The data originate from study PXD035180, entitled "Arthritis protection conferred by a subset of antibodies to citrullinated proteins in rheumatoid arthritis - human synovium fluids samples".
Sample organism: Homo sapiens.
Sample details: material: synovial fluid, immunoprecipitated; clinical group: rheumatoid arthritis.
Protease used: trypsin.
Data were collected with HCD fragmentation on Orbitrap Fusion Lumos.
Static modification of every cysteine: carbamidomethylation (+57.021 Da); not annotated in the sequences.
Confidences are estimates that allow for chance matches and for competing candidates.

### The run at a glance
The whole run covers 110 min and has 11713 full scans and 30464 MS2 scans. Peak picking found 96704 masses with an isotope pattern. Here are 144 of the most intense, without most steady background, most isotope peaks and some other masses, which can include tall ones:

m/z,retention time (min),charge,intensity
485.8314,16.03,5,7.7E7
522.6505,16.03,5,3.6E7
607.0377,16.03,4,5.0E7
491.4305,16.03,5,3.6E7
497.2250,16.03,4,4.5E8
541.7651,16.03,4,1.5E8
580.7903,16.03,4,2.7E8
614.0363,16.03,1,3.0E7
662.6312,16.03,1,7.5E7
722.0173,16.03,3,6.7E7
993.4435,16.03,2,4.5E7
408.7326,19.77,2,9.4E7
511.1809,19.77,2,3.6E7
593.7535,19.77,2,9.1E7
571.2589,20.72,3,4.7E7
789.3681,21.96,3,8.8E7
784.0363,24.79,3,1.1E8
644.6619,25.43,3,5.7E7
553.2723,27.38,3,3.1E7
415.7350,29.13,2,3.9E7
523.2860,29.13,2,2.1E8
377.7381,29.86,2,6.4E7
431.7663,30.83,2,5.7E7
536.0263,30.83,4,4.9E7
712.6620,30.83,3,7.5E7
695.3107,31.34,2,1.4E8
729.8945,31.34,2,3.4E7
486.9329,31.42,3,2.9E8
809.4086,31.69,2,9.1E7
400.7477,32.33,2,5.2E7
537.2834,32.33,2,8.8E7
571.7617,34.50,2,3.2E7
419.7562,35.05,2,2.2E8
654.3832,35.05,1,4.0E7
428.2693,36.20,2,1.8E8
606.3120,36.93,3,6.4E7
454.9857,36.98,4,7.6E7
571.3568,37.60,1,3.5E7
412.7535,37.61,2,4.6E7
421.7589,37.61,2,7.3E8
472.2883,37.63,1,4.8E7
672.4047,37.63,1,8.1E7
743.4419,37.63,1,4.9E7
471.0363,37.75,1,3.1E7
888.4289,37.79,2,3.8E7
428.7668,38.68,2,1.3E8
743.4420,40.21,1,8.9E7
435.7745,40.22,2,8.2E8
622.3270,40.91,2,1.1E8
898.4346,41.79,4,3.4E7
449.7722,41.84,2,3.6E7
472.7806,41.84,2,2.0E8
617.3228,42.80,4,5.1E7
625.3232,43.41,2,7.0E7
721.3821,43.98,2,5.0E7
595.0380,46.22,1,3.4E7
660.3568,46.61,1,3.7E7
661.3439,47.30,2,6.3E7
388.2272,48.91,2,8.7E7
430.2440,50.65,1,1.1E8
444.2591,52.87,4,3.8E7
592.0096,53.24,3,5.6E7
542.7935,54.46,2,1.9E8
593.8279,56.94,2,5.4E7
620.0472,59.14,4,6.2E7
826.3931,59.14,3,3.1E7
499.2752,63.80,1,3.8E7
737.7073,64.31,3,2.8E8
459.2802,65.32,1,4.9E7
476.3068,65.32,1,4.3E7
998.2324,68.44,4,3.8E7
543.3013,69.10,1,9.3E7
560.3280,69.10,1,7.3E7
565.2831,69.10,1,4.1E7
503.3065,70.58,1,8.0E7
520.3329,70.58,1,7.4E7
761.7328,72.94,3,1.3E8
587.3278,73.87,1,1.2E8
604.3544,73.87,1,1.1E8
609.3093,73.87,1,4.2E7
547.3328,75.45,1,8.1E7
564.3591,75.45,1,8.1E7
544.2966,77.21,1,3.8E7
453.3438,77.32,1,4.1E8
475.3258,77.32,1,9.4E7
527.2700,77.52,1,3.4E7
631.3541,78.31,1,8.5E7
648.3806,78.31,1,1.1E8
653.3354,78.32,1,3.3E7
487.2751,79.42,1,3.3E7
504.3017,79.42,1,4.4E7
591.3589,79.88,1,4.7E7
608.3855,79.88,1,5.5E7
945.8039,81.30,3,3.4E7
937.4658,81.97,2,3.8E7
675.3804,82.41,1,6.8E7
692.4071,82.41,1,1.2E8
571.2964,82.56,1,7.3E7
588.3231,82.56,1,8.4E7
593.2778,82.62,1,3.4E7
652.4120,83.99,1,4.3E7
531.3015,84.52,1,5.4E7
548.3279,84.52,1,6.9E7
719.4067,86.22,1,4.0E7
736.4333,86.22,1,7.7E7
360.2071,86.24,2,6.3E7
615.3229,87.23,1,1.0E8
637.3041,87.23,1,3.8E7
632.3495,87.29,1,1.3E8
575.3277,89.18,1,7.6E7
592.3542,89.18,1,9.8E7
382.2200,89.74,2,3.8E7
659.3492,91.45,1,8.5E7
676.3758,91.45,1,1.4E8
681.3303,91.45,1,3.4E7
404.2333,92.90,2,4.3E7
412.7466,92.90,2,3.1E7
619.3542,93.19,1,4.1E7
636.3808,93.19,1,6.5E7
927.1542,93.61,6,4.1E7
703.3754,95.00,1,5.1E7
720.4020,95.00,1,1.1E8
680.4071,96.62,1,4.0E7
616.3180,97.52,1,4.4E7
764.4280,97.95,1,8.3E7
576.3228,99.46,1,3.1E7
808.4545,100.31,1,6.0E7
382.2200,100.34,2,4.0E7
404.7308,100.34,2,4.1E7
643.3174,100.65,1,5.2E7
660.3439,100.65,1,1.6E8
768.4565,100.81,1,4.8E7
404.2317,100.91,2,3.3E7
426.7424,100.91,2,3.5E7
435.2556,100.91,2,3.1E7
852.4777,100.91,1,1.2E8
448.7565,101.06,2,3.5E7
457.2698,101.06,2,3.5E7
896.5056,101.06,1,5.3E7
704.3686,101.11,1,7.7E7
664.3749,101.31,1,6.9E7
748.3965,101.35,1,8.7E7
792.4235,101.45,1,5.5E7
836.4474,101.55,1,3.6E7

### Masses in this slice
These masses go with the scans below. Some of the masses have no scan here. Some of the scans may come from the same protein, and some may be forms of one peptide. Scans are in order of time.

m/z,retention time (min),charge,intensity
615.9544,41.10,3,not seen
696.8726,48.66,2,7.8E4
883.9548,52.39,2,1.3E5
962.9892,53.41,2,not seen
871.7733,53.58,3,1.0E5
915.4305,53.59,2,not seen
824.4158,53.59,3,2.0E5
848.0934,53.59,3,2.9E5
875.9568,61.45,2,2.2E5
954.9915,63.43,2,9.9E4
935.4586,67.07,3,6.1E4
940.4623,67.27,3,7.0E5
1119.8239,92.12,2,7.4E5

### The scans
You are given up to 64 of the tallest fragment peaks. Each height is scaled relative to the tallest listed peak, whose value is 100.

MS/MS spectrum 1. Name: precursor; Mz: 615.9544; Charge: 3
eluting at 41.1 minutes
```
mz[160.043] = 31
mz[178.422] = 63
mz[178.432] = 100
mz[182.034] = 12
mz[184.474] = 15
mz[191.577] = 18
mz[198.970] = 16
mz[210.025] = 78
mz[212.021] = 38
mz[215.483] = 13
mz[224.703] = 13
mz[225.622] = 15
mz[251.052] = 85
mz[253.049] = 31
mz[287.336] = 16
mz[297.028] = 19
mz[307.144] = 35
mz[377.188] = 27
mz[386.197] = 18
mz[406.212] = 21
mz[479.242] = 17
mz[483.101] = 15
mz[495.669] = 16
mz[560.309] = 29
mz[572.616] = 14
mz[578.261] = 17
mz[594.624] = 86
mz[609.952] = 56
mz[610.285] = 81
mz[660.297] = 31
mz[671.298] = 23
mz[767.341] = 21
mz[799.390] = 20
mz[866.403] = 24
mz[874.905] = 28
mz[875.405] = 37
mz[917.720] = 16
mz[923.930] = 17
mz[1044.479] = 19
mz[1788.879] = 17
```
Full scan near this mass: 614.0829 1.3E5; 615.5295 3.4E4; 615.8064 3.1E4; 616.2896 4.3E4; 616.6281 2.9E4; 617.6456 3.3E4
Likeliest peptide: PSKDVM[Oxidation]QGTDEHVVCK (99%)
Protein: Immunoglobulin heavy constant mu (IGHM, P01871)
Peak annotations: 307.144 is y2 | 406.212 is y3 | 386.197 is y6^2 | 1044.479 is y9 | 660.297 is y11^2 | 767.341 is y13^2 | 874.905 is y15^2 | 671.298 is b12^2 | 377.188 is y6-H2O^2 | 578.261 is y10-NH3^2 | 866.403 is y15-NH3^2 | 594.624 is p-CH4SO^3 | 609.952 is p-H2O^3 | 610.285 is p-NH3^3 | 875.405 is y15^2 isotope

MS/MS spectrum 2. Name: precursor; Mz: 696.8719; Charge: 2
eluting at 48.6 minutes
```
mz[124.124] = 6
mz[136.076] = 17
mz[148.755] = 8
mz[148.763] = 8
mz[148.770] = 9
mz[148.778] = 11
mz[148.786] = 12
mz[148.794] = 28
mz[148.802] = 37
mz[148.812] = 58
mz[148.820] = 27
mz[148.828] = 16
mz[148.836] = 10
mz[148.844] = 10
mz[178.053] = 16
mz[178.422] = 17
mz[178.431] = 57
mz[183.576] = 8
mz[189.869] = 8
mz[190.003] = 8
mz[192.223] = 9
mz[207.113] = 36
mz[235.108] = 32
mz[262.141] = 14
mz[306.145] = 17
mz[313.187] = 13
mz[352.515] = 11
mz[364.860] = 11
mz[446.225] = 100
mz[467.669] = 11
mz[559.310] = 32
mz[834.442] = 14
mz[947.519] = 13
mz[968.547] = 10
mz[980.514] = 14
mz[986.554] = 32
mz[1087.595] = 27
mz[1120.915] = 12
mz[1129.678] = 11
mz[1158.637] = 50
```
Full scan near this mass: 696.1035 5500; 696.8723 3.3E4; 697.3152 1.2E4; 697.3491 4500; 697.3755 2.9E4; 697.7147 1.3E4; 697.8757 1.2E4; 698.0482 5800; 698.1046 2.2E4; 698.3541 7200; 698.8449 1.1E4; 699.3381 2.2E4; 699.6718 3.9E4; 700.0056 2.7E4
Likeliest peptide: YAATSQVLLPSKD (99%)
Protein: Immunoglobulin heavy constant mu (IGHM, P01871) (or a close relative)
Peak annotations: 262.141 is y2 | 446.225 is y4 | 559.310 is y5 | 986.554 is y9 | 1087.595 is y10 | 1158.637 is y11 | 235.108 is b2 | 306.145 is b3 | 834.442 is b8 | 947.519 is b9 | 968.547 is y9-H2O | 207.113 is a2 | 313.187 is int PSK | 136.076 is imm. Y

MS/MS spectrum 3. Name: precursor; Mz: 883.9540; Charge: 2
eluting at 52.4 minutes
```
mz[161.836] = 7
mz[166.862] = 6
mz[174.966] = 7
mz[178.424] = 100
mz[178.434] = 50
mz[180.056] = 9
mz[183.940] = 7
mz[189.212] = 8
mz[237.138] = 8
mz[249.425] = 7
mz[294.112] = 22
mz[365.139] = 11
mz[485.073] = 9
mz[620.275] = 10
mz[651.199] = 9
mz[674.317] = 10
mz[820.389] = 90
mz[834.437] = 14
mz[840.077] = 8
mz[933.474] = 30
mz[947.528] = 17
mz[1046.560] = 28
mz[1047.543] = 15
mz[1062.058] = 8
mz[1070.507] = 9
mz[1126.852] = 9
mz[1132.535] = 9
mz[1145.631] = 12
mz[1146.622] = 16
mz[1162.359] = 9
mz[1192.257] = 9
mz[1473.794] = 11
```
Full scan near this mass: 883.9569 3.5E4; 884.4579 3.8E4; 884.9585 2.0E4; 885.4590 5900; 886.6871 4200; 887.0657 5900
Compared with scan 2, the neutral mass is about 374.16 Da heavier. The peaks in common include that scan's b8 and b9. Moved by the same mass: that scan's y4 to 820.389 (y7 here), y5 to 933.474 (y8 here).
Likeliest peptide: YAATSQVLLPSKDVM[Oxidation]Q (90%)
Protein: Immunoglobulin heavy constant mu (IGHM, P01871) (or a close relative)
Peak annotations: 294.112 is y2 | 820.389 is y7 | 933.474 is y8 | 1046.560 is y9 | 1145.631 is y10 | 834.437 is b8 | 947.528 is b9 | 1473.794 is b14 | 674.317 is int PSKDVM[Oxidation]

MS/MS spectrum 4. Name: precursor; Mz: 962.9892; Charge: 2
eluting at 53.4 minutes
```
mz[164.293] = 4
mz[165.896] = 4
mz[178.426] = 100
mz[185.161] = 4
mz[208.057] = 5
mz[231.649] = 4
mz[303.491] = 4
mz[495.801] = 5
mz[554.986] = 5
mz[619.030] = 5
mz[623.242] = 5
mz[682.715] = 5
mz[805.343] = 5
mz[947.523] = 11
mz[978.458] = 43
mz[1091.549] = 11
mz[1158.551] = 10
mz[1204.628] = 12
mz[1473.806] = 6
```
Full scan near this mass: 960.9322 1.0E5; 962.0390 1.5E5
Compared with scan 3, this peptide measures about 158.07 Da heavier. Shared peaks include scan 3's b9 and b14. Moved by the same mass: that scan's y7 to 978.458 (y9 here), y8 to 1091.549 (y10 here), y9 to 1204.628 (y11 here).
Likeliest peptide: YAATSQVLLPSKDVM[Oxidation]QGT (60%)
Protein: Immunoglobulin heavy constant mu (IGHM, P01871) (or a close relative), if the peptide is right
Peak annotations: 978.458 is y9 | 1091.549 is y10 | 1204.628 is y11 | 947.523 is b9 | 1473.806 is b14

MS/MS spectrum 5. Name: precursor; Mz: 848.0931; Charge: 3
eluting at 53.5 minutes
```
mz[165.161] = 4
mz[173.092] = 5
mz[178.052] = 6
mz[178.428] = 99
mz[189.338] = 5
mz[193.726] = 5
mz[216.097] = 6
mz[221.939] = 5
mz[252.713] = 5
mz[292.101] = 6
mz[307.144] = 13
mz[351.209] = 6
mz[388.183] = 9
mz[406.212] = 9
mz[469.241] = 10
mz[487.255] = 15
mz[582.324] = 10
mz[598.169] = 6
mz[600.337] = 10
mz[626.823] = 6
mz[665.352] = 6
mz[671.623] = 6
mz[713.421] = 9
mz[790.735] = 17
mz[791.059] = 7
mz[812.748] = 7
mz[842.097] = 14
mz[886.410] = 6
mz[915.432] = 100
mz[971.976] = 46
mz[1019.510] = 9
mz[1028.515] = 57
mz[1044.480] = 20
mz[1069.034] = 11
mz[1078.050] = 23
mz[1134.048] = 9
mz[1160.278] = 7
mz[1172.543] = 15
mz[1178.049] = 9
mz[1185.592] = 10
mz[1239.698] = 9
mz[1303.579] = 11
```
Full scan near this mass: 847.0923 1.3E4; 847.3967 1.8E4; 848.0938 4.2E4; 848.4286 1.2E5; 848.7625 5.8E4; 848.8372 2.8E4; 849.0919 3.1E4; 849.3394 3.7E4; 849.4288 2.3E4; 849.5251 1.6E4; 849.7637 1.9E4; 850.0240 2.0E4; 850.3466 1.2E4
Against scan 1, this peptide measures about 696.42 Da heavier. Recurring here: that scan's y2, y3 and y9. Moved by the same mass, divided by the ion's charge: that scan's b12^2 to 1019.510 (b19^2 here).
Likeliest peptide: ATSQVLLPSKDVMQGTDEHVVCK (99%)
Protein: Immunoglobulin heavy constant mu (IGHM, P01871)
Peak annotations: 307.144 is y2 | 406.212 is y3 | 886.410 is y7 | 1044.480 is y9 | 1172.543 is y10 | 1303.579 is y11 | 915.432 is y16^2 | 971.976 is y17^2 | 1028.515 is y18^2 | 1078.050 is y19^2 | 1185.592 is y21^2 | 790.735 is y21^3 | 173.092 is b2 | 388.183 is b4 | 487.255 is b5 | 600.337 is b6 | 713.421 is b7 | 1239.698 is b12 | 1019.510 is b19^2 | 1069.034 is b20^2 | 469.241 is b5-H2O | 582.324 is b6-H2O | 842.097 is p-H2O^3 | 216.097 is int SQ

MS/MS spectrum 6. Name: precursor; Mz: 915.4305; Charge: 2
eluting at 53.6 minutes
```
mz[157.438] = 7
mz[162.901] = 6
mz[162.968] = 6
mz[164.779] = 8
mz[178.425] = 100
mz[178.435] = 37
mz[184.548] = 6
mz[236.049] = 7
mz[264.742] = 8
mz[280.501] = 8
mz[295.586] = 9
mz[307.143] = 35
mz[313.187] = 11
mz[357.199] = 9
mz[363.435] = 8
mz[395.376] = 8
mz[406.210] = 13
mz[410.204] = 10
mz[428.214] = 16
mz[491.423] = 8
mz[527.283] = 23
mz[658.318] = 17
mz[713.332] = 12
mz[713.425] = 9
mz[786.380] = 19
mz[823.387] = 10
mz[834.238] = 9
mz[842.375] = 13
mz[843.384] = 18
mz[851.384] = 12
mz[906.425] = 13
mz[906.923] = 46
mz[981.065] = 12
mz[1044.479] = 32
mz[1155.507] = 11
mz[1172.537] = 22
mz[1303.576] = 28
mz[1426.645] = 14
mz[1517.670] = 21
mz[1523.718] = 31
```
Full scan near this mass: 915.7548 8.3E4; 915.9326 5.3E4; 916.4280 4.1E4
Relative to scan 1, this peptide measures about 15.99 Da lighter. Recurring here: that scan's y2, y3 and y9.
Likeliest peptide: PSKDVMQGTDEHVVCK (99%)
Protein: Immunoglobulin heavy constant mu (IGHM, P01871)
Peak annotations: 307.143 is y2 | 406.210 is y3 | 1044.479 is y9 | 1172.537 is y10 | 1303.576 is y11 | 1517.670 is y13 | 823.387 is y14^2 | 313.187 is b3 | 428.214 is b4 | 527.283 is b5 | 658.318 is b6 | 786.380 is b7 | 1523.718 is b14 | 842.375 is b15^2 | 1155.507 is y10-NH3 | 410.204 is b4-H2O | 906.425 is p-H2O^2 | 906.923 is p-NH3^2

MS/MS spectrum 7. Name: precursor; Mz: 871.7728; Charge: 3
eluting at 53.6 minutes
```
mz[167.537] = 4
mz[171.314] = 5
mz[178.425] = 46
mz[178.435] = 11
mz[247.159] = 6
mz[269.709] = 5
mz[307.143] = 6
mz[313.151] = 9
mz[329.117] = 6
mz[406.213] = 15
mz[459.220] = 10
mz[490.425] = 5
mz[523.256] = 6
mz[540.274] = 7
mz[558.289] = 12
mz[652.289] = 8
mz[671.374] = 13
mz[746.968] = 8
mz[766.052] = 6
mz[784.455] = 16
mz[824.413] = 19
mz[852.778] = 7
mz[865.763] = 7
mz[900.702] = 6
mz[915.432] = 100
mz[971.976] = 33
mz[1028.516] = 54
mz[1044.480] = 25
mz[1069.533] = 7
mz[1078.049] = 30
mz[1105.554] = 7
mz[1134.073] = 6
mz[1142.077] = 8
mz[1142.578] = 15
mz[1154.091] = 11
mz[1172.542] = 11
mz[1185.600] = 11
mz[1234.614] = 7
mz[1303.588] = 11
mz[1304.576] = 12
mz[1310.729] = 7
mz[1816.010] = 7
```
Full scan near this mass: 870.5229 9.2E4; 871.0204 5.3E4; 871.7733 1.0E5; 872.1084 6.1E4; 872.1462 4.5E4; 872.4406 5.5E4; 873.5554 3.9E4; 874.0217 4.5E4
Compared with scan 5, this peptide measures about 71.04 Da heavier. The two peak together, so the shorter may have broken off the longer in the ion source. The peaks in common include scan 5's y9, y10, y11, y16^2, y17^2, y18^2, y19^2 and y21^2. Shifted by that mass: that scan's b4 to 459.220 (b5 here), b5 to 558.289 (b6 here), b6 to 671.374 (b7 here), b7 to 784.455 (b8 here), b12 to 1310.729 (b13 here).
Likeliest peptide: AATSQVLLPSKDVMQGTDEHVVCK (90%)
Protein: Immunoglobulin heavy constant mu (IGHM, P01871)
Peak annotations: 307.143 is y2 | 406.213 is y3 | 1044.480 is y9 | 1172.542 is y10 | 1303.588 is y11 | 652.289 is y11^2 | 915.432 is y16^2 | 971.976 is y17^2 | 1028.516 is y18^2 | 1078.049 is y19^2 | 1142.077 is y20^2 | 1185.600 is y21^2 | 824.413 is y22^3 | 459.220 is b5 | 558.289 is b6 | 671.374 is b7 | 784.455 is b8 | 1310.729 is b13 | 1154.091 is b22^2 | 1069.533 is y19-NH3^2 | 313.151 is b4-H2O | 540.274 is b6-H2O | 865.763 is p-H2O^3 | 1142.578 is y20^2 isotope

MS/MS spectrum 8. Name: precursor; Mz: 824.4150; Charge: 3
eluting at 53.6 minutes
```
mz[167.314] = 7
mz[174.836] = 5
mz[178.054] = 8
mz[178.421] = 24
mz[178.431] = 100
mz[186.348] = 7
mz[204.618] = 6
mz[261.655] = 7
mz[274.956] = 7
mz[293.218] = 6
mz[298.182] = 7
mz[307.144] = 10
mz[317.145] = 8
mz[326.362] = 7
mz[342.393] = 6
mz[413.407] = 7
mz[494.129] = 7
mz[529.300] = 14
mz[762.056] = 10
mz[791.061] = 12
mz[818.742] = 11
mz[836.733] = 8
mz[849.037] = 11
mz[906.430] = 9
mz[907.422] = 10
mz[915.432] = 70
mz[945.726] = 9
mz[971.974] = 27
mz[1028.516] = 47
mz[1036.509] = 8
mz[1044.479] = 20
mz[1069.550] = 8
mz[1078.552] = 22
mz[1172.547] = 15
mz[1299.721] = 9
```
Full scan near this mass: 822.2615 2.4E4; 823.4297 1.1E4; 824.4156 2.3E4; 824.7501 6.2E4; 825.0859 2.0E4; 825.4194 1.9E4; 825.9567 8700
Against scan 5, this peptide measures about 71.03 Da lighter. The two peak together, so the shorter may have broken off the longer in the ion source. Recurring here: that scan's y2, y9, y10, y16^2, y17^2 and y18^2. Shifted by that mass: scan 5's b4 to 317.145 (b3 here), b6 to 529.300 (b5 here).
Likeliest peptide: TSQVLLPSKDVMQGTDEHVVCK (90%)
Protein: Immunoglobulin heavy constant mu (IGHM, P01871)
Peak annotations: 307.144 is y2 | 1044.479 is y9 | 1172.547 is y10 | 915.432 is y16^2 | 971.974 is y17^2 | 1028.516 is y18^2 | 317.145 is b3 | 529.300 is b5 | 1069.550 is y19-NH3^2 | 818.742 is p-NH3^3

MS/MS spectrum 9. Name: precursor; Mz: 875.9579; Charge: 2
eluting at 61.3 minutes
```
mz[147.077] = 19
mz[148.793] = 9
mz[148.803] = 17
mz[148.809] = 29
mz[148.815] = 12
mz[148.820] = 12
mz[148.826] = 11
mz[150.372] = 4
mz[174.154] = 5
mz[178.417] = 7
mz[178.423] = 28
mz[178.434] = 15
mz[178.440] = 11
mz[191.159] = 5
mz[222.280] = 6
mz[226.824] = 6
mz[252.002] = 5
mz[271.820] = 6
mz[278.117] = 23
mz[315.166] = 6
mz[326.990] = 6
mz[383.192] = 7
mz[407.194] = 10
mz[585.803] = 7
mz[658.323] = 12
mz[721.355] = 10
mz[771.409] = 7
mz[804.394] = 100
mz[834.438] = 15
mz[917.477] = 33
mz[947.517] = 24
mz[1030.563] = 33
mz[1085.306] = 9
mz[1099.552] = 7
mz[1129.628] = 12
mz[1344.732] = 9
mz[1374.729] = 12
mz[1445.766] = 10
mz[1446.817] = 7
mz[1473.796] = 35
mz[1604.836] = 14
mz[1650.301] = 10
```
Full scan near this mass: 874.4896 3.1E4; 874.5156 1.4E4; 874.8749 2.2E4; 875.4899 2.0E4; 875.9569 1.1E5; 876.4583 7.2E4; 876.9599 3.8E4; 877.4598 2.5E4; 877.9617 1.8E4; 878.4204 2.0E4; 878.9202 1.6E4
Compared with scan 3, this peptide measures about 15.99 Da lighter. Shared peaks include that scan's b8, b9 and b14. Moved by the same mass: that scan's y2 to 278.117, y7 to 804.394, y8 to 917.477, y9 to 1030.563, y10 to 1129.628.
Likeliest peptide: YAATSQVLLPSKDVMQ (99%)
Protein: Immunoglobulin heavy constant mu (IGHM, P01871) (or a close relative)
Peak annotations: 147.077 is y1 | 278.117 is y2 | 804.394 is y7 | 917.477 is y8 | 1030.563 is y9 | 1129.628 is y10 | 1344.732 is y12 | 1445.766 is y13 | 407.194 is b4 | 721.355 is b7 | 834.438 is b8 | 947.517 is b9 | 1374.729 is b13 | 1473.796 is b14 | 1604.836 is b15 | 315.166 is int SQV | 658.323 is int PSKDVM

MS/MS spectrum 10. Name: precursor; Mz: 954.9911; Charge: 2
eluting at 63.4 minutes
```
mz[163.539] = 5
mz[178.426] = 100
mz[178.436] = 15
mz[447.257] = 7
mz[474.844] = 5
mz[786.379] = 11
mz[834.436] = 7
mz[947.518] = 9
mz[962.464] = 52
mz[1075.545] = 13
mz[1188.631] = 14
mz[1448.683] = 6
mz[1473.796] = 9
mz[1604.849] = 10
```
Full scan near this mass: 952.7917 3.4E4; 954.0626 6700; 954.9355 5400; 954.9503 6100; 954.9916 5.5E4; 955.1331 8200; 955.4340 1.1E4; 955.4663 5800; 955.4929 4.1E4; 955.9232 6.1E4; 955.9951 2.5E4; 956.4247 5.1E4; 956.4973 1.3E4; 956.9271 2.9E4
Compared with scan 9, this peptide measures about 158.07 Da heavier. Shared peaks include that scan's b8, b9, b14 and b15. Shifted by that mass: scan 9's y7 to 962.464 (y9 here), y8 to 1075.545 (y10 here), y9 to 1188.631 (y11 here).
Likeliest peptide: YAATSQVLLPSKDVMQGT (90%)
Protein: Immunoglobulin heavy constant mu (IGHM, P01871) (or a close relative)
Peak annotations: 962.464 is y9 | 1075.545 is y10 | 1188.631 is y11 | 834.436 is b8 | 947.518 is b9 | 1473.796 is b14 | 1604.849 is b15

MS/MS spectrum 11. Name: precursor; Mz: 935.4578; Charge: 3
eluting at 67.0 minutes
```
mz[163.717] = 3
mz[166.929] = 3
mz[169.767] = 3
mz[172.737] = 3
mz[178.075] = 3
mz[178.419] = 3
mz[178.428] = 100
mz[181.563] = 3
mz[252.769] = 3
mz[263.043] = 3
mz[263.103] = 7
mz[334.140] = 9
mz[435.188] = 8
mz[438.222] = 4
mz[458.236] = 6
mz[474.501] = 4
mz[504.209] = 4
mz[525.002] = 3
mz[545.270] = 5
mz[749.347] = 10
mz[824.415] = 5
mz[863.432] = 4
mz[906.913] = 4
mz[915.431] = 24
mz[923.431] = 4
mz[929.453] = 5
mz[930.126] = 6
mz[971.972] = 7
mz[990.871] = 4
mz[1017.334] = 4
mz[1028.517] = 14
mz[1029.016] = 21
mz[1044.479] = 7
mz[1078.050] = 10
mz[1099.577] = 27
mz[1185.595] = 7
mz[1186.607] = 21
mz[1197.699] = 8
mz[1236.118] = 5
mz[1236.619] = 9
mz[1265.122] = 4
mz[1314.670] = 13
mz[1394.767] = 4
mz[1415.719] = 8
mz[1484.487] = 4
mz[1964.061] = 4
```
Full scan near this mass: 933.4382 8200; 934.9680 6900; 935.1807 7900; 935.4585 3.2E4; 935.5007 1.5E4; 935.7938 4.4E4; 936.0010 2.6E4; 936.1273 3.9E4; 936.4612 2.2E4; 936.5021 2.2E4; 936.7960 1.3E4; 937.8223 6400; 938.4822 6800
Likeliest peptide: [Formyl]-YAATSQVLLPSKDVMQGTDEHVVCK (35%)
Protein: Immunoglobulin heavy constant mu (IGHM, P01871), if the peptide is right
Peak annotations: 1044.479 is y9 | 915.431 is y16^2 | 971.972 is y17^2 | 1028.517 is y18^2 | 1078.050 is y19^2 | 1185.595 is y21^2 | 1236.118 is y22^2 | 824.415 is y22^3 | 263.103 is b2 | 334.140 is b3 | 435.188 is b4 | 749.347 is b7 | 906.913 is y16-NH3^2 | 504.209 is b5-H2O | 929.453 is p-H2O^3 | 1029.016 is y18^2 isotope | 1236.619 is y22^2 isotope

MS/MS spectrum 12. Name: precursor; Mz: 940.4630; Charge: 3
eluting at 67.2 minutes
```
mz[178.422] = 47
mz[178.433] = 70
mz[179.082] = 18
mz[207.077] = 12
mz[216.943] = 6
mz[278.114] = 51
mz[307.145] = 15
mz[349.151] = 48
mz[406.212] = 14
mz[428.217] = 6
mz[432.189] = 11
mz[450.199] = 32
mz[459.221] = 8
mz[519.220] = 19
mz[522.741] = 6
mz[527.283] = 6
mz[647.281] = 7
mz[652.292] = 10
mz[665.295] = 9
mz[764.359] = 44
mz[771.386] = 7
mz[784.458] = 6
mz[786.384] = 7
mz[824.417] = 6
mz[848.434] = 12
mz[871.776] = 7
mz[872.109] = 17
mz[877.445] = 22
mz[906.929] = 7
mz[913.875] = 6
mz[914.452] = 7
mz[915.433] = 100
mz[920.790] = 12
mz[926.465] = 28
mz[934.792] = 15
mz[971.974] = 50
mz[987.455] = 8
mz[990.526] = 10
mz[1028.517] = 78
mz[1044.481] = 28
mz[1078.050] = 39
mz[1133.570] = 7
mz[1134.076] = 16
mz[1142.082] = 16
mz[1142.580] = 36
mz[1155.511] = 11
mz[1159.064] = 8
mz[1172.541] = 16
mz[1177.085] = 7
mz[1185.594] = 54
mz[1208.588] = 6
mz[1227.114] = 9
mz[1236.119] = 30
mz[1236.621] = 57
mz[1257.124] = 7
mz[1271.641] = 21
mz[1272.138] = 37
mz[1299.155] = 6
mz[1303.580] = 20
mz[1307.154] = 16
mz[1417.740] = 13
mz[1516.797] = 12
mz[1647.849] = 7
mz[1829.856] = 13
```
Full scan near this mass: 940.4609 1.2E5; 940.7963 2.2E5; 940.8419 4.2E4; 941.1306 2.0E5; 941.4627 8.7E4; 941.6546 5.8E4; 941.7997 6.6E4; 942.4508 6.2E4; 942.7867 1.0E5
Against scan 7, the neutral mass is about 206.07 Da heavier. The peaks in common include that scan's y11^2, y16^2, y17^2, y18^2, y19^2, y20^2, y21^2 and y22^3. Moved by the same mass: scan 7's b5 to 665.295 (b6 here), b6 to 764.359 (b7 here), b7 to 877.445 (b8 here), b8 to 990.526 (b9 here), b13 to 1516.797 (b14 here).
Likeliest peptide: [Carbamyl]-YAATSQVLLPSKDVMQGTDEHVVCK (80%)
Protein: Immunoglobulin heavy constant mu (IGHM, P01871), if the peptide is right
Peak annotations: 307.145 is y2 | 406.212 is y3 | 771.386 is y6 | 987.455 is y8 | 1044.481 is y9 | 522.741 is y9^2 | 1172.541 is y10 | 1303.580 is y11 | 652.292 is y11^2 | 1829.856 is y16 | 915.433 is y16^2 | 971.974 is y17^2 | 1028.517 is y18^2 | 1078.050 is y19^2 | 1142.082 is y20^2 | 1185.594 is y21^2 | 1236.119 is y22^2 | 824.417 is y22^3 | 1271.641 is y23^2 | 1307.154 is y24^2 | 871.776 is y24^3 | 207.077 is b1 | 278.114 is b2 | 349.151 is b3 | 450.199 is b4 | 665.295 is b6 | 764.359 is b7 | 877.445 is b8 | 990.526 is b9 | 1417.740 is b13 | 1516.797 is b14 | 1647.849 is b15 | 1257.124 is b23^2 | 1155.511 is y10-NH3 | 1133.570 is y20-NH3^2 | 1177.085 is y21-NH3^2 | 1227.114 is y22-H2O^2 | 432.189 is b4-H2O | 519.220 is b5-H2O | 647.281 is b6-H2O | 179.082 is a1 | 934.792 is p-NH3^3 | 428.217 is int PSKD | 527.283 is int PSKDV | 872.109 is y24^3 isotope | 1134.076 is y20-NH3^2 isotope | 1142.580 is y20^2 isotope | 1236.621 is y22^2 isotope | 1272.138 is y23^2 isotope

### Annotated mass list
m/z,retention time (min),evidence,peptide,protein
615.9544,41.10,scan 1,PSKDVM[Oxidation]QGTDEHVVCK,IGHM
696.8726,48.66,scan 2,YAATSQVLLPSKD,IGHM (or a close relative)
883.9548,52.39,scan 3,YAATSQVLLPSKDVM[Oxidation]Q,IGHM (or a close relative)
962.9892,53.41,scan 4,YAATSQVLLPSKDVM[Oxidation]QGT (uncertain),"IGHM (or a close relative), if the peptide is right"
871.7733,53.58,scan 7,AATSQVLLPSKDVMQGTDEHVVCK,IGHM
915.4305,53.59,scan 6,PSKDVMQGTDEHVVCK,IGHM
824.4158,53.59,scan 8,TSQVLLPSKDVMQGTDEHVVCK,IGHM
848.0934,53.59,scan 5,ATSQVLLPSKDVMQGTDEHVVCK,IGHM
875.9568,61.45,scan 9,YAATSQVLLPSKDVMQ,IGHM (or a close relative)
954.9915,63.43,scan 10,YAATSQVLLPSKDVMQGT,IGHM (or a close relative)
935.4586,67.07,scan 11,[Formyl]-YAATSQVLLPSKDVMQGTDEHVVCK (only a guess),"IGHM, if the peptide is right"
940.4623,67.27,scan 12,[Carbamyl]-YAATSQVLLPSKDVMQGTDEHVVCK (uncertain),"IGHM, if the peptide is right"
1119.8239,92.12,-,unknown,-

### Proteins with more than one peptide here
- Scans 1, 2, 3, 5, 6, 7, 8, 9 and 10: 7 peptides of Immunoglobulin heavy constant mu (IGHM, P01871). These scans cover residues 65-89 of its 474 residues. 3 of the peptides could also come from a close relative. Scans 4, 11 and 12 may belong here too.